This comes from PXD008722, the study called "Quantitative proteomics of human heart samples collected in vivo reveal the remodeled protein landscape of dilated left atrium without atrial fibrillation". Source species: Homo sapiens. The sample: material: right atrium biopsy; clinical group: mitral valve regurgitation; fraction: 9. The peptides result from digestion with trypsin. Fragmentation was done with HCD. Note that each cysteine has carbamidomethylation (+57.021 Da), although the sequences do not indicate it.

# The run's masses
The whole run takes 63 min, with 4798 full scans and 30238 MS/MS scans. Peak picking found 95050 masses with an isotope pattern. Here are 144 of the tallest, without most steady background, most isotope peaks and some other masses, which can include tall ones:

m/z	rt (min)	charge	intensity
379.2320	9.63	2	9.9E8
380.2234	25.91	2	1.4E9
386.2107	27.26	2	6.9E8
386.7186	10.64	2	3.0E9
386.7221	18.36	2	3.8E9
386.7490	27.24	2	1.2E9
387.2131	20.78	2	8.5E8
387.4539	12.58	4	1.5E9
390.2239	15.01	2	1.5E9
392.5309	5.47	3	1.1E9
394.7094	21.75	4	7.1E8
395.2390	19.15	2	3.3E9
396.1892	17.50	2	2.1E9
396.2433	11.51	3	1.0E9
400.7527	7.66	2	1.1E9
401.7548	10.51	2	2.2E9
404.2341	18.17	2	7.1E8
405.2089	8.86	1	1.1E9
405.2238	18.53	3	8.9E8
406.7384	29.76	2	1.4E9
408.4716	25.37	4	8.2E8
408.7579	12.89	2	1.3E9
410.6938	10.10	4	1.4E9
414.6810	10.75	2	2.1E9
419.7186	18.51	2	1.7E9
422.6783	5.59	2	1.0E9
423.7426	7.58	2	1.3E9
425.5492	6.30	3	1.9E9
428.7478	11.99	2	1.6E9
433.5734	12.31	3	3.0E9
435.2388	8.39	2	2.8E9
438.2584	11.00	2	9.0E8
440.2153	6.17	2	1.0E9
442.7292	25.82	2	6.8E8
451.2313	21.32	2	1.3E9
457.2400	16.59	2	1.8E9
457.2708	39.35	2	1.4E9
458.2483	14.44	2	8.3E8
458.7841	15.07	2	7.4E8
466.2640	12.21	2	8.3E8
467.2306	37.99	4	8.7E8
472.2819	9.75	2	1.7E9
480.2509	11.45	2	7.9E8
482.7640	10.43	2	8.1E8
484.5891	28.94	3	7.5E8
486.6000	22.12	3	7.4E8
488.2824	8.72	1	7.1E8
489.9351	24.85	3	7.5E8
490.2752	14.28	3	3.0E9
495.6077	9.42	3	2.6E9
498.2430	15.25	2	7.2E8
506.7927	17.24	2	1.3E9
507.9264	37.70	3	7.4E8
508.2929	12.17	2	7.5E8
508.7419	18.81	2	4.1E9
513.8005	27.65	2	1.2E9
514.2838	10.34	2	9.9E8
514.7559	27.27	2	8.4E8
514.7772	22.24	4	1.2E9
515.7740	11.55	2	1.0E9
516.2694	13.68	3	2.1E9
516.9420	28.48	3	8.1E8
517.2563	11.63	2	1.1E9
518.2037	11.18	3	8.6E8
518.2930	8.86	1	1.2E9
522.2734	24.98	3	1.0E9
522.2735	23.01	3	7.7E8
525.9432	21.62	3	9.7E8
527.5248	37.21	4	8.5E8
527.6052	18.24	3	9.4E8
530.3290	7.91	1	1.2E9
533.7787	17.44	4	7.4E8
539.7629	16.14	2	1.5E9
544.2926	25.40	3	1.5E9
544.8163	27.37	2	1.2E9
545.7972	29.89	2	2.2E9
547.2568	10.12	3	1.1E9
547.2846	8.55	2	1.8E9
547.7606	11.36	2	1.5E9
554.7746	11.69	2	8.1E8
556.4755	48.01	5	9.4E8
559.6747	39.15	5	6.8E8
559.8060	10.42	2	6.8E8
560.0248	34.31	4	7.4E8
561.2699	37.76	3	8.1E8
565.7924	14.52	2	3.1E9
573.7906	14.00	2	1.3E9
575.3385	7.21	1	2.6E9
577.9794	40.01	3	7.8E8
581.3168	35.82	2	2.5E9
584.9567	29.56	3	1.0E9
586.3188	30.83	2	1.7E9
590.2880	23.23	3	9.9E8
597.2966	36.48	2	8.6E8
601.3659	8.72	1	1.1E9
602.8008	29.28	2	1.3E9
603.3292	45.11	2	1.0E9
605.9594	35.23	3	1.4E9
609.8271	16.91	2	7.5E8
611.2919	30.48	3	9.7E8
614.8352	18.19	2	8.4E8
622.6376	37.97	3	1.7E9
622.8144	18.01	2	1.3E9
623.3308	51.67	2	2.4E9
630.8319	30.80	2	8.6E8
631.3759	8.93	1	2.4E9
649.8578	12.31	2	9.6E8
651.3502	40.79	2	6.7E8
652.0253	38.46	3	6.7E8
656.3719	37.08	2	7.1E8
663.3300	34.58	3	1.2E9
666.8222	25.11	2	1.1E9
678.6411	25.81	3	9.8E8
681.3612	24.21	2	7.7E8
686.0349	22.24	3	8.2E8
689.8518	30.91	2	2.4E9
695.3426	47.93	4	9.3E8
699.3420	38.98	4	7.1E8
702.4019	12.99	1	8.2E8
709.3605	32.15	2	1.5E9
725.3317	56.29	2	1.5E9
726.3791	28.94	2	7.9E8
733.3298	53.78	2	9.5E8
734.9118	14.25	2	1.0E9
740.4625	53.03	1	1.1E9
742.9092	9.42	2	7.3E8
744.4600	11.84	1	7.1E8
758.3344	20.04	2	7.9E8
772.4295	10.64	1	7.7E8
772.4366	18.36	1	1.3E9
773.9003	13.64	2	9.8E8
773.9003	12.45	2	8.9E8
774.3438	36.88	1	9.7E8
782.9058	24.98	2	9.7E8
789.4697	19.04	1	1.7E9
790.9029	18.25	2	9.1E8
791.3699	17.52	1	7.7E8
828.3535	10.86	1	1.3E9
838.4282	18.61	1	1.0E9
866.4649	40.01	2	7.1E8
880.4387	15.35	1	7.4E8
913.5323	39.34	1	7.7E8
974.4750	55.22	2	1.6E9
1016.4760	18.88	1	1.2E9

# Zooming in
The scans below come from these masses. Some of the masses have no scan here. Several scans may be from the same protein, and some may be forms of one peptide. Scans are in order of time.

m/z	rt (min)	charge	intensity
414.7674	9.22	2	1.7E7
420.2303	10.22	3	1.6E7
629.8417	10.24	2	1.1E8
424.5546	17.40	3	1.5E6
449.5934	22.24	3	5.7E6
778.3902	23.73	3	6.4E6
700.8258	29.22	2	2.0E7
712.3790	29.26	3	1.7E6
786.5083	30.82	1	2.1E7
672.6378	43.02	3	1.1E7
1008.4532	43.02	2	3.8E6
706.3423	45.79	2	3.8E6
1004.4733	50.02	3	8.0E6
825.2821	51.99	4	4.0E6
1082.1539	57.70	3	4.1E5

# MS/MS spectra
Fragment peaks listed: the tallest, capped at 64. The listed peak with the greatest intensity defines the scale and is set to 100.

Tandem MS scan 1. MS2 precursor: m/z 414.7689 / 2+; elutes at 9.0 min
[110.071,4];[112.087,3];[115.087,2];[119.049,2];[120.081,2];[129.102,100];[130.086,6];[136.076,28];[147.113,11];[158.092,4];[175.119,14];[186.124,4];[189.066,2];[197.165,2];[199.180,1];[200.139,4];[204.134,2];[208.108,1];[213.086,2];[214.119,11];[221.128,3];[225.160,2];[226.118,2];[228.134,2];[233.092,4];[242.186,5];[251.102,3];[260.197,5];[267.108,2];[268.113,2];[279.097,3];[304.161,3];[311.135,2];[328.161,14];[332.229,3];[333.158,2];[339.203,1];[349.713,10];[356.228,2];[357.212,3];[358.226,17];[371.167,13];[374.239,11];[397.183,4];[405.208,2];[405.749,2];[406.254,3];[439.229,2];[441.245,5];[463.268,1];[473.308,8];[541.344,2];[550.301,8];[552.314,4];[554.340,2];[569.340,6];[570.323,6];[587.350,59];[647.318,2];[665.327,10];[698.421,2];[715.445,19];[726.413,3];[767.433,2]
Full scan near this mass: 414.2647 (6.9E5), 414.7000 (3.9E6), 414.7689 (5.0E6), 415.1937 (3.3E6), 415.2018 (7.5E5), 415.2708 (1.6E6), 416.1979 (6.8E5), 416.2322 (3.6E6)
Best match: LKNVNIK (confident, 99%)
Explained peaks: 147.113 = y1 +K, 260.197 = y2 +I, 374.239 = y3 +N, 473.308 = y4 +V, 587.350 = y5 +N, 715.445 = y6 +K, 358.226 = y6++, 242.186 = b2 +LK, 356.228 = b3 +N, 569.340 = b5 +VN, 129.102 = y1-H2O, 130.086 = y1-NH3, 357.212 = y3-NH3, 570.323 = y5-NH3, 698.421 = y6-NH3, 349.713 = y6-NH3++, 225.160 = b2-NH3, 339.203 = b3-NH3, 552.314 = b5-NH3, 541.344 = a5, 406.254 = precursor-NH3++, 328.161 = NVN internal, 441.245 = NVNI internal

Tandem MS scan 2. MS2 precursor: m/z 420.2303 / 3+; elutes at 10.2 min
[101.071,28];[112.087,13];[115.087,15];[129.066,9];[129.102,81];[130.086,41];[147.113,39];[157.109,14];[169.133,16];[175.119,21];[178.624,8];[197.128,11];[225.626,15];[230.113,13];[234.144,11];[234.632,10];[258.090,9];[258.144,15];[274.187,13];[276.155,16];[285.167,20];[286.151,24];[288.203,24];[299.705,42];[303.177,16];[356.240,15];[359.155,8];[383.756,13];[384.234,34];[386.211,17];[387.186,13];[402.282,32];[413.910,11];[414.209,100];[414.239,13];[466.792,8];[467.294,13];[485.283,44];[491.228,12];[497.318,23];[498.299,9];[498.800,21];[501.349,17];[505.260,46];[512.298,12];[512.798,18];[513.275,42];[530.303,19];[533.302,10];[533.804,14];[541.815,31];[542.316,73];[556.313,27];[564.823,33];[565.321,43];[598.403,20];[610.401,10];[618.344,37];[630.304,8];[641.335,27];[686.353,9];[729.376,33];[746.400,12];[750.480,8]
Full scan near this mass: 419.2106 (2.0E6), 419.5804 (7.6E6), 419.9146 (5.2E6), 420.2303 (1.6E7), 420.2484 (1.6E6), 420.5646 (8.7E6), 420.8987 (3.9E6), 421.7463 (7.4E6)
Best match: REQVQITQEK (confident, 99%)
Explained peaks: 147.113 = y1 +K, 276.155 = y2 +E, 505.260 = y4 +TQ, 618.344 = y5 +I, 746.400 = y6 +Q, 286.151 = b2 +RE, 414.209 = b3 +Q, 513.275 = b4 +V, 641.335 = b5 +Q, 129.102 = y1-H2O, 130.086 = y1-NH3, 258.144 = y2-H2O, 387.186 = y3-NH3, 729.376 = y6-NH3, 386.211 = a3, 485.283 = a4, 359.155 = TQE internal, 101.071 = imm(Q), 112.087 = imm(R-NH3)
Looks chimeric with: RQVLIRPCSK [z=3] - 234.144 = y2, 285.167 = b2, 384.234 = b3, 491.228 = y4, 497.318 = b4, 610.401 = b5

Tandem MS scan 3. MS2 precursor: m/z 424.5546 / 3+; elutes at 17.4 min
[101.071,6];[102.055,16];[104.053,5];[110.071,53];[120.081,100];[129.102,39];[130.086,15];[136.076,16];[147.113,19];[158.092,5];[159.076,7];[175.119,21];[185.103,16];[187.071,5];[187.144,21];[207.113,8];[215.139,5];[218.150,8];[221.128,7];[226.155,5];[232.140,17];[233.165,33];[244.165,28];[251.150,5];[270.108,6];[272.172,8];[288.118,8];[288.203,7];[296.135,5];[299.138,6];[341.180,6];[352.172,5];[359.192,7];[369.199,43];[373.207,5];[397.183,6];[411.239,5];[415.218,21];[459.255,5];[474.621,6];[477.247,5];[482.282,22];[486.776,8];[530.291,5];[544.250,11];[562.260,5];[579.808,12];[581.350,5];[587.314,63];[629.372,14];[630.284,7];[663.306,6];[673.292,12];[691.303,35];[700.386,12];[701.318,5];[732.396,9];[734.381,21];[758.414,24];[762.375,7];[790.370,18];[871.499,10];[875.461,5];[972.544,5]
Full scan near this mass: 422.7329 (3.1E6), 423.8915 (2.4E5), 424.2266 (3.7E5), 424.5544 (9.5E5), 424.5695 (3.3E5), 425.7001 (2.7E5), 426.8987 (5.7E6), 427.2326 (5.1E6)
Best match: EERFEVLHGR (confident, 99%)
Explained peaks: 175.119 = y1 +R, 232.140 = y2 +G, 369.199 = y3 +H, 185.103 = y3++, 482.282 = y4 +L, 581.350 = y5 +V, 562.260 = b4, 691.303 = b5 +E, 790.370 = b6 +V, 158.092 = y1-NH3, 352.172 = y3-NH3, 397.183 = b3-H2O, 544.250 = b4-H2O, 673.292 = b5-H2O, 102.055 = a1, 663.306 = a5, 762.375 = a6, 251.150 = LH internal, 110.071 = imm(H), 120.081 = imm(F)

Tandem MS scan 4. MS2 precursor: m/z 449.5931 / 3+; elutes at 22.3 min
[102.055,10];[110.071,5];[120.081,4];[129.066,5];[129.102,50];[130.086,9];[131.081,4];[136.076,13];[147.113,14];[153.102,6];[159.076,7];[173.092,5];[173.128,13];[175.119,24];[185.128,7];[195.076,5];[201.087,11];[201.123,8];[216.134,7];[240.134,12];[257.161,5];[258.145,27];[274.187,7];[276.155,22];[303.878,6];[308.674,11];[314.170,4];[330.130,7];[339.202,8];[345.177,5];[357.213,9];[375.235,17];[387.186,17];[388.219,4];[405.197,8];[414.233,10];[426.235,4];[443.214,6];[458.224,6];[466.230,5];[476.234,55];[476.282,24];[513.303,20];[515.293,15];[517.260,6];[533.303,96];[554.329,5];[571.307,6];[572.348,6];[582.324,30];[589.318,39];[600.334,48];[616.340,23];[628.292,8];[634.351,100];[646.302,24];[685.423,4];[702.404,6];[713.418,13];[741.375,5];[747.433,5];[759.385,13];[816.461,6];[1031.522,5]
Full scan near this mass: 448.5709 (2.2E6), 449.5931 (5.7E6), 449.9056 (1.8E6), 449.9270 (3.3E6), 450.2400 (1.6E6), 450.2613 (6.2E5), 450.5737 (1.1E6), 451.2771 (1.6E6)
Best match: KEVGVSITGTTVR (confident, 99%)
Explained peaks: 175.119 = y1 +R, 274.187 = y2 +V, 375.235 = y3 +T, 476.282 = y4 +T, 533.303 = y5 +G, 634.351 = y6 +T, 747.433 = y7 +I, 258.145 = b2 +KE, 357.213 = b3 +V, 414.233 = b4 +G, 513.303 = b5 +V, 600.334 = b6 +S, 713.418 = b7 +I, 257.161 = y2-NH3, 515.293 = y5-H2O, 616.340 = y6-H2O, 308.674 = y6-H2O++, 816.461 = y8-H2O, 240.134 = b2-H2O, 339.202 = b3-H2O, 582.324 = b6-H2O, 685.423 = a7, 131.081 = TG-CO internal, 159.076 = TG internal, 173.128 = SI-CO internal, 201.123 = SI internal, 102.055 = imm(E)
Looks chimeric with: TSKAEELLAEEK [z=3] - 147.113 = y1, 276.155 = y2, 388.219 = b4, 405.197 = y3, 476.234 = y4, 517.260 = b5, 589.318 = y5, 646.302 = b6, 702.404 = y6, 759.385 = b7, 1031.522 = y9

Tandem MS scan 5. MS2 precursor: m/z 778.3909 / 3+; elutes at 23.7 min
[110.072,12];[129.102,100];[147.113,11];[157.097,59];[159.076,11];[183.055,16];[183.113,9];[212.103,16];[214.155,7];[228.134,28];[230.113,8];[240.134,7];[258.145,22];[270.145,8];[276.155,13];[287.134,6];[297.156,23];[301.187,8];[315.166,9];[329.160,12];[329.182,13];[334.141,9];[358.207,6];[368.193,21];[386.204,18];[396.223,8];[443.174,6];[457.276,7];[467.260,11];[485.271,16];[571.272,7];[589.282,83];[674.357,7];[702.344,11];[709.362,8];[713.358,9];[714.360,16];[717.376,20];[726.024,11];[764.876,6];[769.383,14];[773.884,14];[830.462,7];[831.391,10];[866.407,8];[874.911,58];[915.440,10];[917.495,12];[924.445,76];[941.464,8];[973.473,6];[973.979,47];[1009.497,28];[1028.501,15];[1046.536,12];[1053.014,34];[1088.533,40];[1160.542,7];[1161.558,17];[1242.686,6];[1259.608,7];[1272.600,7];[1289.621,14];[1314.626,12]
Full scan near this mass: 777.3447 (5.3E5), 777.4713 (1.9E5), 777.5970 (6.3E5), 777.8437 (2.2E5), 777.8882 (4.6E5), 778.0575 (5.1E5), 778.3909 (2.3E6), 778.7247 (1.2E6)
Best match: GVASAVVSDEKQDESLKPSEEK at M+1 (confident, 99%)
Explained peaks: 147.113 = y1 +K, 276.155 = y2 +E, 589.282 = y5 +PSE, 717.376 = y6 +K, 830.462 = y7 +L, 917.495 = y8 +S, 1046.536 = y9 +E, 1161.558 = y10 +D, 1289.621 = y11 +Q, 709.362 = y12++ +K, 773.884 = y13++ +E, 831.391 = y14++ +D, 874.911 = y15++ +S, 924.445 = y16++ +V, 973.979 = y17++ +V, 1009.497 = y18++ +A, 1053.014 = y19++ +S, 702.344 = y19+++, 1088.533 = y20++ +A, 726.024 = y20+++, 157.097 = b2 +GV, 228.134 = b3 +A, 315.166 = b4 +S, 386.204 = b5 +A, 485.271 = b6 +V, 915.440 = b10, 258.145 = y2-H2O, 571.272 = y5-H2O, 1272.600 = y11-NH3, 764.876 = y13-H2O++, 297.156 = b4-H2O, 368.193 = b5-H2O, 467.260 = b6-H2O, 129.102 = a2, 358.207 = a5, 457.276 = a6, 159.076 = AS internal, 212.103 = ASA-H2O internal, 230.113 = ASA internal, 329.182 = VASA internal, 443.174 = PSEE internal

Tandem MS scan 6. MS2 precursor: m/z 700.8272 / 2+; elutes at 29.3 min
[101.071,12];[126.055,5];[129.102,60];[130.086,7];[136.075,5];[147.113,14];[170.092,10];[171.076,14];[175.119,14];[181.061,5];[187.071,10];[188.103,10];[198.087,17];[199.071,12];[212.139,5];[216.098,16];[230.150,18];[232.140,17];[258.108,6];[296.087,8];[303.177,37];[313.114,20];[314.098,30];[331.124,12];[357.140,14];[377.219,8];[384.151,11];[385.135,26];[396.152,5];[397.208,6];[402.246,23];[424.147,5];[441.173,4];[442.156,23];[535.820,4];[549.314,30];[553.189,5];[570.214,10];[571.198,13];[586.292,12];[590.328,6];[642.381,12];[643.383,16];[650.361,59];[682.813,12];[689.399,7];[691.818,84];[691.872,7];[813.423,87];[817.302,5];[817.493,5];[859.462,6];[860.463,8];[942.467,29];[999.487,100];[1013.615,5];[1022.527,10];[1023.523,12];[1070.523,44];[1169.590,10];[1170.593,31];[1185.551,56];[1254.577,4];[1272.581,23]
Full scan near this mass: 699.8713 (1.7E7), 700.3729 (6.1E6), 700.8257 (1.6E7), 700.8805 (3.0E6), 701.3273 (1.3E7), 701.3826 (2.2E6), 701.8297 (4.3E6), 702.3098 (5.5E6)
Best match: QSDAGEYTFVAGR (confident, 99%)
Explained peaks: 175.119 = y1 +R, 232.140 = y2 +G, 303.177 = y3 +A, 402.246 = y4 +V, 549.314 = y5 +F, 650.361 = y6 +T, 813.423 = y7 +Y, 942.467 = y8 +E, 999.487 = y9 +G, 1070.523 = y10 +A, 1185.551 = y11 +D, 1272.581 = y12 +S, 216.098 = b2 +QS, 331.124 = b3 +D, 1254.577 = y12-H2O, 198.087 = b2-H2O, 199.071 = b2-NH3, 313.114 = b3-H2O, 314.098 = b3-NH3, 384.151 = b4-H2O, 385.135 = b4-NH3, 441.173 = b5-H2O, 442.156 = b5-NH3, 570.214 = b6-H2O, 571.198 = b6-NH3, 101.071 = a1, 188.103 = a2, 691.818 = precursor-H2O++, 187.071 = DA internal, 258.108 = AGE internal, 136.075 = imm(Y)

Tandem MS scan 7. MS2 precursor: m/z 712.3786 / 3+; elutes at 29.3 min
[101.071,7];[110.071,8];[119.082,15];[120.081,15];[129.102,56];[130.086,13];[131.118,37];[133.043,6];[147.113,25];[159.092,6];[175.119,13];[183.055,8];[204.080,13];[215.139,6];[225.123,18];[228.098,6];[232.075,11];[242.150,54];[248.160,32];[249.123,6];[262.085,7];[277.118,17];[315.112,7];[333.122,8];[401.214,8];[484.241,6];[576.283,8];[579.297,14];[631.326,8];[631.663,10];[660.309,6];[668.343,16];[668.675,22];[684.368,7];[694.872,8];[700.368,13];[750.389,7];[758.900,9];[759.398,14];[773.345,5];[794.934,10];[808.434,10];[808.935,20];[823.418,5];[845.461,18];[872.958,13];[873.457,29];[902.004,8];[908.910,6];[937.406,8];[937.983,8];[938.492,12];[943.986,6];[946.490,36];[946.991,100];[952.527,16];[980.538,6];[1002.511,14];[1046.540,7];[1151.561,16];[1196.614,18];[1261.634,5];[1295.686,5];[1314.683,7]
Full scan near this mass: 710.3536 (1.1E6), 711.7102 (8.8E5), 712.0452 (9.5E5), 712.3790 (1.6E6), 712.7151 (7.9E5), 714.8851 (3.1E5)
Best match: LQFEVQKVDRPVDTTETK at M+2 (confident, 99%)
Explained peaks: 147.113 = y1 +K, 248.160 = y2 +T, 579.297 = y5 +TTE, 1046.540 = y9, 694.872 = y12++ +KVD, 758.900 = y13++ +Q, 808.434 = y14++ +V, 872.958 = y15++ +E, 946.490 = y16++ +F, 631.326 = y16+++, 242.150 = b2 +LQ, 129.102 = y1-H2O, 130.086 = y1-NH3, 750.389 = y13-NH3++, 937.983 = y16-NH3++, 225.123 = b2-NH3, 101.071 = imm(Q), 120.081 = imm(F), 631.663 = y16+++ iso1, 759.398 = y13++ iso1, 808.935 = y14++ iso1, 873.457 = y15++ iso1, 938.492 = y16-NH3++ iso1, 946.991 = y16++ iso1

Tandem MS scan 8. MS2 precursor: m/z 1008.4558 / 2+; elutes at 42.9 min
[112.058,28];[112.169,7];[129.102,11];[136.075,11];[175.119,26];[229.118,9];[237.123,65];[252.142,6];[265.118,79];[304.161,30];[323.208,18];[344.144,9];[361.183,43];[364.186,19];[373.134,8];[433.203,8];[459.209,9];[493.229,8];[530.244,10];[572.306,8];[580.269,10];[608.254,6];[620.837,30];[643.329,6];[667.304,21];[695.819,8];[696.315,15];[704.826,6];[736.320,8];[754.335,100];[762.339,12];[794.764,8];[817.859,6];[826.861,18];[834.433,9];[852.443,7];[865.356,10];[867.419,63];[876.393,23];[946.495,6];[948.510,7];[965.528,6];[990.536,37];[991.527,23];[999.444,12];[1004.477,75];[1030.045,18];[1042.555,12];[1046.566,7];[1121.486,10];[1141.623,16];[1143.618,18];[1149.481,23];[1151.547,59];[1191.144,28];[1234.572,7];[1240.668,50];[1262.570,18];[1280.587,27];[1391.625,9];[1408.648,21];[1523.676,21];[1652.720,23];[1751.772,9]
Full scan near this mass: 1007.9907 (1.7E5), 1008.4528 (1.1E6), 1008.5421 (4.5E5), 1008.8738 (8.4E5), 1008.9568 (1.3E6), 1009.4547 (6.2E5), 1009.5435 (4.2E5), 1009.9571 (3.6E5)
Best match: TYVEDQEFHISSFEER (confident, 99%)
Explained peaks: 175.119 = y1 +R, 304.161 = y2 +E, 433.203 = y3 +E, 580.269 = y4 +F, 667.304 = y5 +S, 754.335 = y6 +S, 867.419 = y7 +I, 1004.477 = y8 +H, 1151.547 = y9 +F, 1280.587 = y10 +E, 1408.648 = y11 +Q, 704.826 = y11++, 1523.676 = y12 +D, 762.339 = y12++, 1652.720 = y13 +E, 826.861 = y13++, 1751.772 = y14 +V, 876.393 = y14++, 265.118 = b2 +TY, 364.186 = b3 +V, 493.229 = b4 +E, 608.254 = b5 +D, 736.320 = b6 +Q, 865.356 = b7 +E, 1149.481 = b9 +FH, 1262.570 = b10 +I, 1391.625 = y11-NH3, 695.819 = y11-H2O++, 696.315 = y11-NH3++, 817.859 = y13-H2O++, 237.123 = a2, 1121.486 = a9, 1234.572 = a10, 999.444 = precursor-H2O++, 229.118 = VE internal, 344.144 = VED internal, 373.134 = EDQ internal, 136.075 = imm(Y)

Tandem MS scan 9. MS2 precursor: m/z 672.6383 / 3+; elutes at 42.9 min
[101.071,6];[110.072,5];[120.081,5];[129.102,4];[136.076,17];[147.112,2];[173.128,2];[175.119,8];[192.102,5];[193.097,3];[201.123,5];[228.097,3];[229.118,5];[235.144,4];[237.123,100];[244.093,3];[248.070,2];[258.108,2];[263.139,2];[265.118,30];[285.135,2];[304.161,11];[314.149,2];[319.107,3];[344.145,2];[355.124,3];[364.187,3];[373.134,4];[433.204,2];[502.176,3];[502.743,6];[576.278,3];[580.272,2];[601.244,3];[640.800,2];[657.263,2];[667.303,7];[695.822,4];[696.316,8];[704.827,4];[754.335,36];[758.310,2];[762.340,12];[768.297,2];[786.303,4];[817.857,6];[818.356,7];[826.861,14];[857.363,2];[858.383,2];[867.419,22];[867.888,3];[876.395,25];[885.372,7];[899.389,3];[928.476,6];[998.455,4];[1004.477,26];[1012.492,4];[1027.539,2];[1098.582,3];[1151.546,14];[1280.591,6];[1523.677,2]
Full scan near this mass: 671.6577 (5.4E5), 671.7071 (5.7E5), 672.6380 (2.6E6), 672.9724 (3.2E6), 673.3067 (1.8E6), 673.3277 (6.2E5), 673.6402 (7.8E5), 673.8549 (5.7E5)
The same neutral mass as scan 8, at another charge and at about the same time. Shared peaks include scan 8's y8, y9, y10, y11++, y12, y12++, y13++ and y14++.
Best match: TYVEDQEFHISSFEER (confident, 99%)
Explained peaks: 175.119 = y1 +R, 304.161 = y2 +E, 433.204 = y3 +E, 580.272 = y4 +F, 667.303 = y5 +S, 754.335 = y6 +S, 867.419 = y7 +I, 1004.477 = y8 +H, 502.743 = y8++, 1151.546 = y9 +F, 576.278 = y9++, 1280.591 = y10 +E, 640.800 = y10++, 704.827 = y11++ +Q, 1523.677 = y12 +D, 762.340 = y12++, 826.861 = y13++ +E, 876.395 = y14++ +V, 265.118 = b2 +TY, 364.187 = b3 +V, 695.822 = y11-H2O++, 696.316 = y11-NH3++, 817.857 = y13-H2O++, 818.356 = y13-NH3++, 867.888 = y14-NH3++, 237.123 = a2, 173.128 = IS-CO internal, 201.123 = IS internal, 229.118 = VE internal, 235.144 = YV-CO internal, 244.093 = DQ internal, 258.108 = QE internal, 263.139 = YV internal, 285.135 = FH internal, 344.145 = VED internal, 355.124 = EDQ-H2O internal, 373.134 = EDQ internal, 502.176 = EDQE internal, 101.071 = imm(Q), 110.072 = imm(H), 120.081 = imm(F), 136.076 = imm(Y)

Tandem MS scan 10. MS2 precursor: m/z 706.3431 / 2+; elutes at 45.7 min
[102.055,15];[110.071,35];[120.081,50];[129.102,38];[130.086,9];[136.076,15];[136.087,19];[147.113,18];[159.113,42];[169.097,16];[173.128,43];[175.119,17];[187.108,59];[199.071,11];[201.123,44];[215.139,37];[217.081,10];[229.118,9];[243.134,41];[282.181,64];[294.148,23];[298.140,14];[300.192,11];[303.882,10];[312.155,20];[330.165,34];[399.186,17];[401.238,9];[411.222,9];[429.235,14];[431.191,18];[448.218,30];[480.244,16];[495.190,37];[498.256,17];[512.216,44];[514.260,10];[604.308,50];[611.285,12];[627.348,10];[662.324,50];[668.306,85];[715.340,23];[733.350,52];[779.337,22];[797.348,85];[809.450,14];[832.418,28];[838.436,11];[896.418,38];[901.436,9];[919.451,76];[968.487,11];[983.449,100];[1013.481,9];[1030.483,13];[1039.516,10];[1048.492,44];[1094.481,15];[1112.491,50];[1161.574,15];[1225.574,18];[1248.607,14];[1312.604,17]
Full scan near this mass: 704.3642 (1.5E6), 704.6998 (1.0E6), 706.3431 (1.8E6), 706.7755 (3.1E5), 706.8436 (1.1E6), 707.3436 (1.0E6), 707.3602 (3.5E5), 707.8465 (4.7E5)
Best match: VSLESVEGVW(+31.99)M(+15.99)K (fairly confident, 90%)
Explained peaks: 147.113 = y1 +K, 294.148 = y2 +M(+15.99), 512.216 = y3 +W(+31.99), 611.285 = y4 +V, 668.306 = y5 +G, 797.348 = y6 +E, 896.418 = y7 +V, 983.449 = y8 +S, 1112.491 = y9 +E, 1225.574 = y10 +L, 1312.604 = y11 +S, 187.108 = b2 +VS, 300.192 = b3 +L, 429.235 = b4 +E, 129.102 = y1-H2O, 130.086 = y1-NH3, 448.218 = y3-CH4SO, 495.190 = y3-NH3, 604.308 = y5-CH4SO, 733.350 = y6-CH4SO, 779.337 = y6-H2O, 832.418 = y7-CH4SO, 919.451 = y8-CH4SO, 1048.492 = y9-CH4SO, 1094.481 = y9-H2O, 1161.574 = y10-CH4SO, 1248.607 = y11-CH4SO, 169.097 = b2-H2O, 282.181 = b3-H2O, 411.222 = b4-H2O, 498.256 = b5-H2O, 159.113 = a2, 401.238 = a4, 173.128 = SL-CO internal, 199.071 = ES-H2O internal, 201.123 = SL internal, 215.139 = LE-CO internal, 217.081 = ES internal, 229.118 = VE internal, 243.134 = LE internal, 312.155 = SLE-H2O internal, 330.165 = SLE internal, 102.055 = imm(E)

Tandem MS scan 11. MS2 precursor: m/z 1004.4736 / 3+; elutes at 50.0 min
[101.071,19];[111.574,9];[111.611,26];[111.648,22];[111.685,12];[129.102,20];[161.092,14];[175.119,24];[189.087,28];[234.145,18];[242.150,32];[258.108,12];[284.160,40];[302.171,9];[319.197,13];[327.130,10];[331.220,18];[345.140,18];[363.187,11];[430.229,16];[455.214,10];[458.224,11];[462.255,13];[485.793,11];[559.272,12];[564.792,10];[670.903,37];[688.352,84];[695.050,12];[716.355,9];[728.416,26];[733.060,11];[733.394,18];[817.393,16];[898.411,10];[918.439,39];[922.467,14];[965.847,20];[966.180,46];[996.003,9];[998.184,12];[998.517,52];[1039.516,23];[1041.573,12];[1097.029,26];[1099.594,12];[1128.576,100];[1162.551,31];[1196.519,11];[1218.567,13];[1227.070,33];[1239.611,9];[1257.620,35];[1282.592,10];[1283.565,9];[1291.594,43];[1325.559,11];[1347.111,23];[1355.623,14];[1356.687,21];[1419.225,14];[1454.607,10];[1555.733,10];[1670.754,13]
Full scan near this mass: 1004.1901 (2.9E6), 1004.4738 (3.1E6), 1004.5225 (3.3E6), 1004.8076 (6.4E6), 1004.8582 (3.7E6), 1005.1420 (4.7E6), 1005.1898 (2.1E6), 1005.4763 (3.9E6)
Best match: TSLQEEMDSFSGSQKVEPITEPEVESK (confident, 99%)
Explained peaks: 234.145 = y2 +SK, 363.187 = y3 +E, 462.255 = y4 +V, 688.352 = y6 +PE, 817.393 = y7 +E, 918.439 = y8 +T, 1128.576 = y10 +PI, 564.792 = y10++, 1257.620 = y11 +E, 1356.687 = y12 +V, 922.467 = y17++, 996.003 = y18++ +F, 1039.516 = y19++ +S, 1097.029 = y20++ +D, 1227.070 = y22++ +EM, 1291.594 = y23++ +E, 1355.623 = y24++ +Q, 189.087 = b2 +TS, 302.171 = b3 +L, 430.229 = b4 +Q, 559.272 = b5 +E, 129.102 = y1-H2O, 1239.611 = y11-H2O, 1218.567 = y22-NH3++, 1282.592 = y23-H2O++, 1347.111 = y24-NH3++, 284.160 = b3-H2O, 161.092 = a2, 242.150 = LQ internal, 258.108 = QE internal, 455.214 = EPEV internal, 458.224 = SLQE internal, 101.071 = imm(Q)

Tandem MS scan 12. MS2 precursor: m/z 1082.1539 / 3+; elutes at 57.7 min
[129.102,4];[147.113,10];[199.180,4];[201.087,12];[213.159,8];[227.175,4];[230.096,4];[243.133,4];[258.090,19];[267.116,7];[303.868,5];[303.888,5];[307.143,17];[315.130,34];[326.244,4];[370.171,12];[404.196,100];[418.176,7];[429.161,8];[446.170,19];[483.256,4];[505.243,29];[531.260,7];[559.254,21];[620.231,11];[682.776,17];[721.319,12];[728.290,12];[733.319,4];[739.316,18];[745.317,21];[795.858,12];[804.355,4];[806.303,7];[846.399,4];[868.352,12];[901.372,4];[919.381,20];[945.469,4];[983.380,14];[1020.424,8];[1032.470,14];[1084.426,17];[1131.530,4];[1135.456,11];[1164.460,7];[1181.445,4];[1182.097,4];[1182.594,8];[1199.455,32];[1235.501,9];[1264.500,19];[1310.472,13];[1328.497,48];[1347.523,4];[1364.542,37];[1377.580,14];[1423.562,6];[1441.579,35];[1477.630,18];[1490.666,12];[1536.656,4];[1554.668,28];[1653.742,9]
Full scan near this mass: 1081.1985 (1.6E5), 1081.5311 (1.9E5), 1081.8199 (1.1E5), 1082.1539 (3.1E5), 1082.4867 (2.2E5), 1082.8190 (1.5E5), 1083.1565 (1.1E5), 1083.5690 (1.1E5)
Best match: AENMLGESTCAAELLVLLEDTDM(+15.99)TDTPCK at M+1 (confident, 99%)
Explained peaks: 147.113 = y1 +K, 307.143 = y2 +C, 404.196 = y3 +P, 505.243 = y4 +T, 721.319 = y6 +TD, 868.352 = y7 +M(+15.99), 983.380 = y8 +D, 1084.426 = y9 +T, 1199.455 = y10 +D, 1328.497 = y11 +E, 1441.579 = y12 +L, 1554.668 = y13 +L, 1653.742 = y14 +V, 201.087 = b2 +AE, 315.130 = b3 +N, 446.170 = b4 +M, 559.254 = b5 +L, 745.317 = b7 +GE, 1164.460 = b11, 1235.501 = b12 +A, 1364.542 = b13 +E, 1477.630 = b14 +L, 129.102 = y1-H2O, 804.355 = y7-CH4SO, 919.381 = y8-CH4SO, 1020.424 = y9-CH4SO, 1135.456 = y10-CH4SO, 1181.445 = y10-H2O, 1264.500 = y11-CH4SO, 1377.580 = y12-CH4SO, 1423.562 = y12-H2O, 1490.666 = y13-CH4SO, 1536.656 = y13-H2O, 728.290 = b7-NH3, 1347.523 = b13-NH3, 418.176 = a4, 531.260 = a5, 199.180 = LL-CO internal, 213.159 = LV internal, 227.175 = LL internal, 230.096 = PC-CO internal, 243.133 = EL internal, 258.090 = PC internal, 326.244 = LLV internal

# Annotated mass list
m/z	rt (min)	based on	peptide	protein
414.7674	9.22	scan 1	LKNVNIK	TTN
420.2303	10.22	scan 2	REQVQITQEK	TTN
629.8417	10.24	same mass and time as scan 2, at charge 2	REQVQITQEK	TTN
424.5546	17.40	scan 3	EERFEVLHGR	TTN
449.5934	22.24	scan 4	KEVGVSITGTTVR	TTN
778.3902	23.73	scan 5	GVASAVVSDEKQDESLKPSEEK at M+1	TTN
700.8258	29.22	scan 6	QSDAGEYTFVAGR	TTN
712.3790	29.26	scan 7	LQFEVQKVDRPVDTTETK at M+2	TTN
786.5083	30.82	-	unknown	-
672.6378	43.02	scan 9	TYVEDQEFHISSFEER	TTN
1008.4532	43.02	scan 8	TYVEDQEFHISSFEER	TTN
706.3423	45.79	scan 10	VSLESVEGVW(+31.99)M(+15.99)K	TTN
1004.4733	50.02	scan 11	TSLQEEMDSFSGSQKVEPITEPEVESK	TTN
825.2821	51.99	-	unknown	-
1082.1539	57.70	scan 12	AENMLGESTCAAELLVLLEDTDM(+15.99)TDTPCK at M+1	TTN

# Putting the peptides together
- Scans 1, 2, 3, 4, 5, 6, 7, 8, 9, 10, 11 and 12: 11 peptides of Titin (TTN, Q8WZ42). These scans cover residues 637-646, 900-922, 1238-1253, 1562-1568, 1957-1974, 2379-2390, 3212-3224, 3696-3724, 4184-4210 and 4238-4259 of its 34350 residues.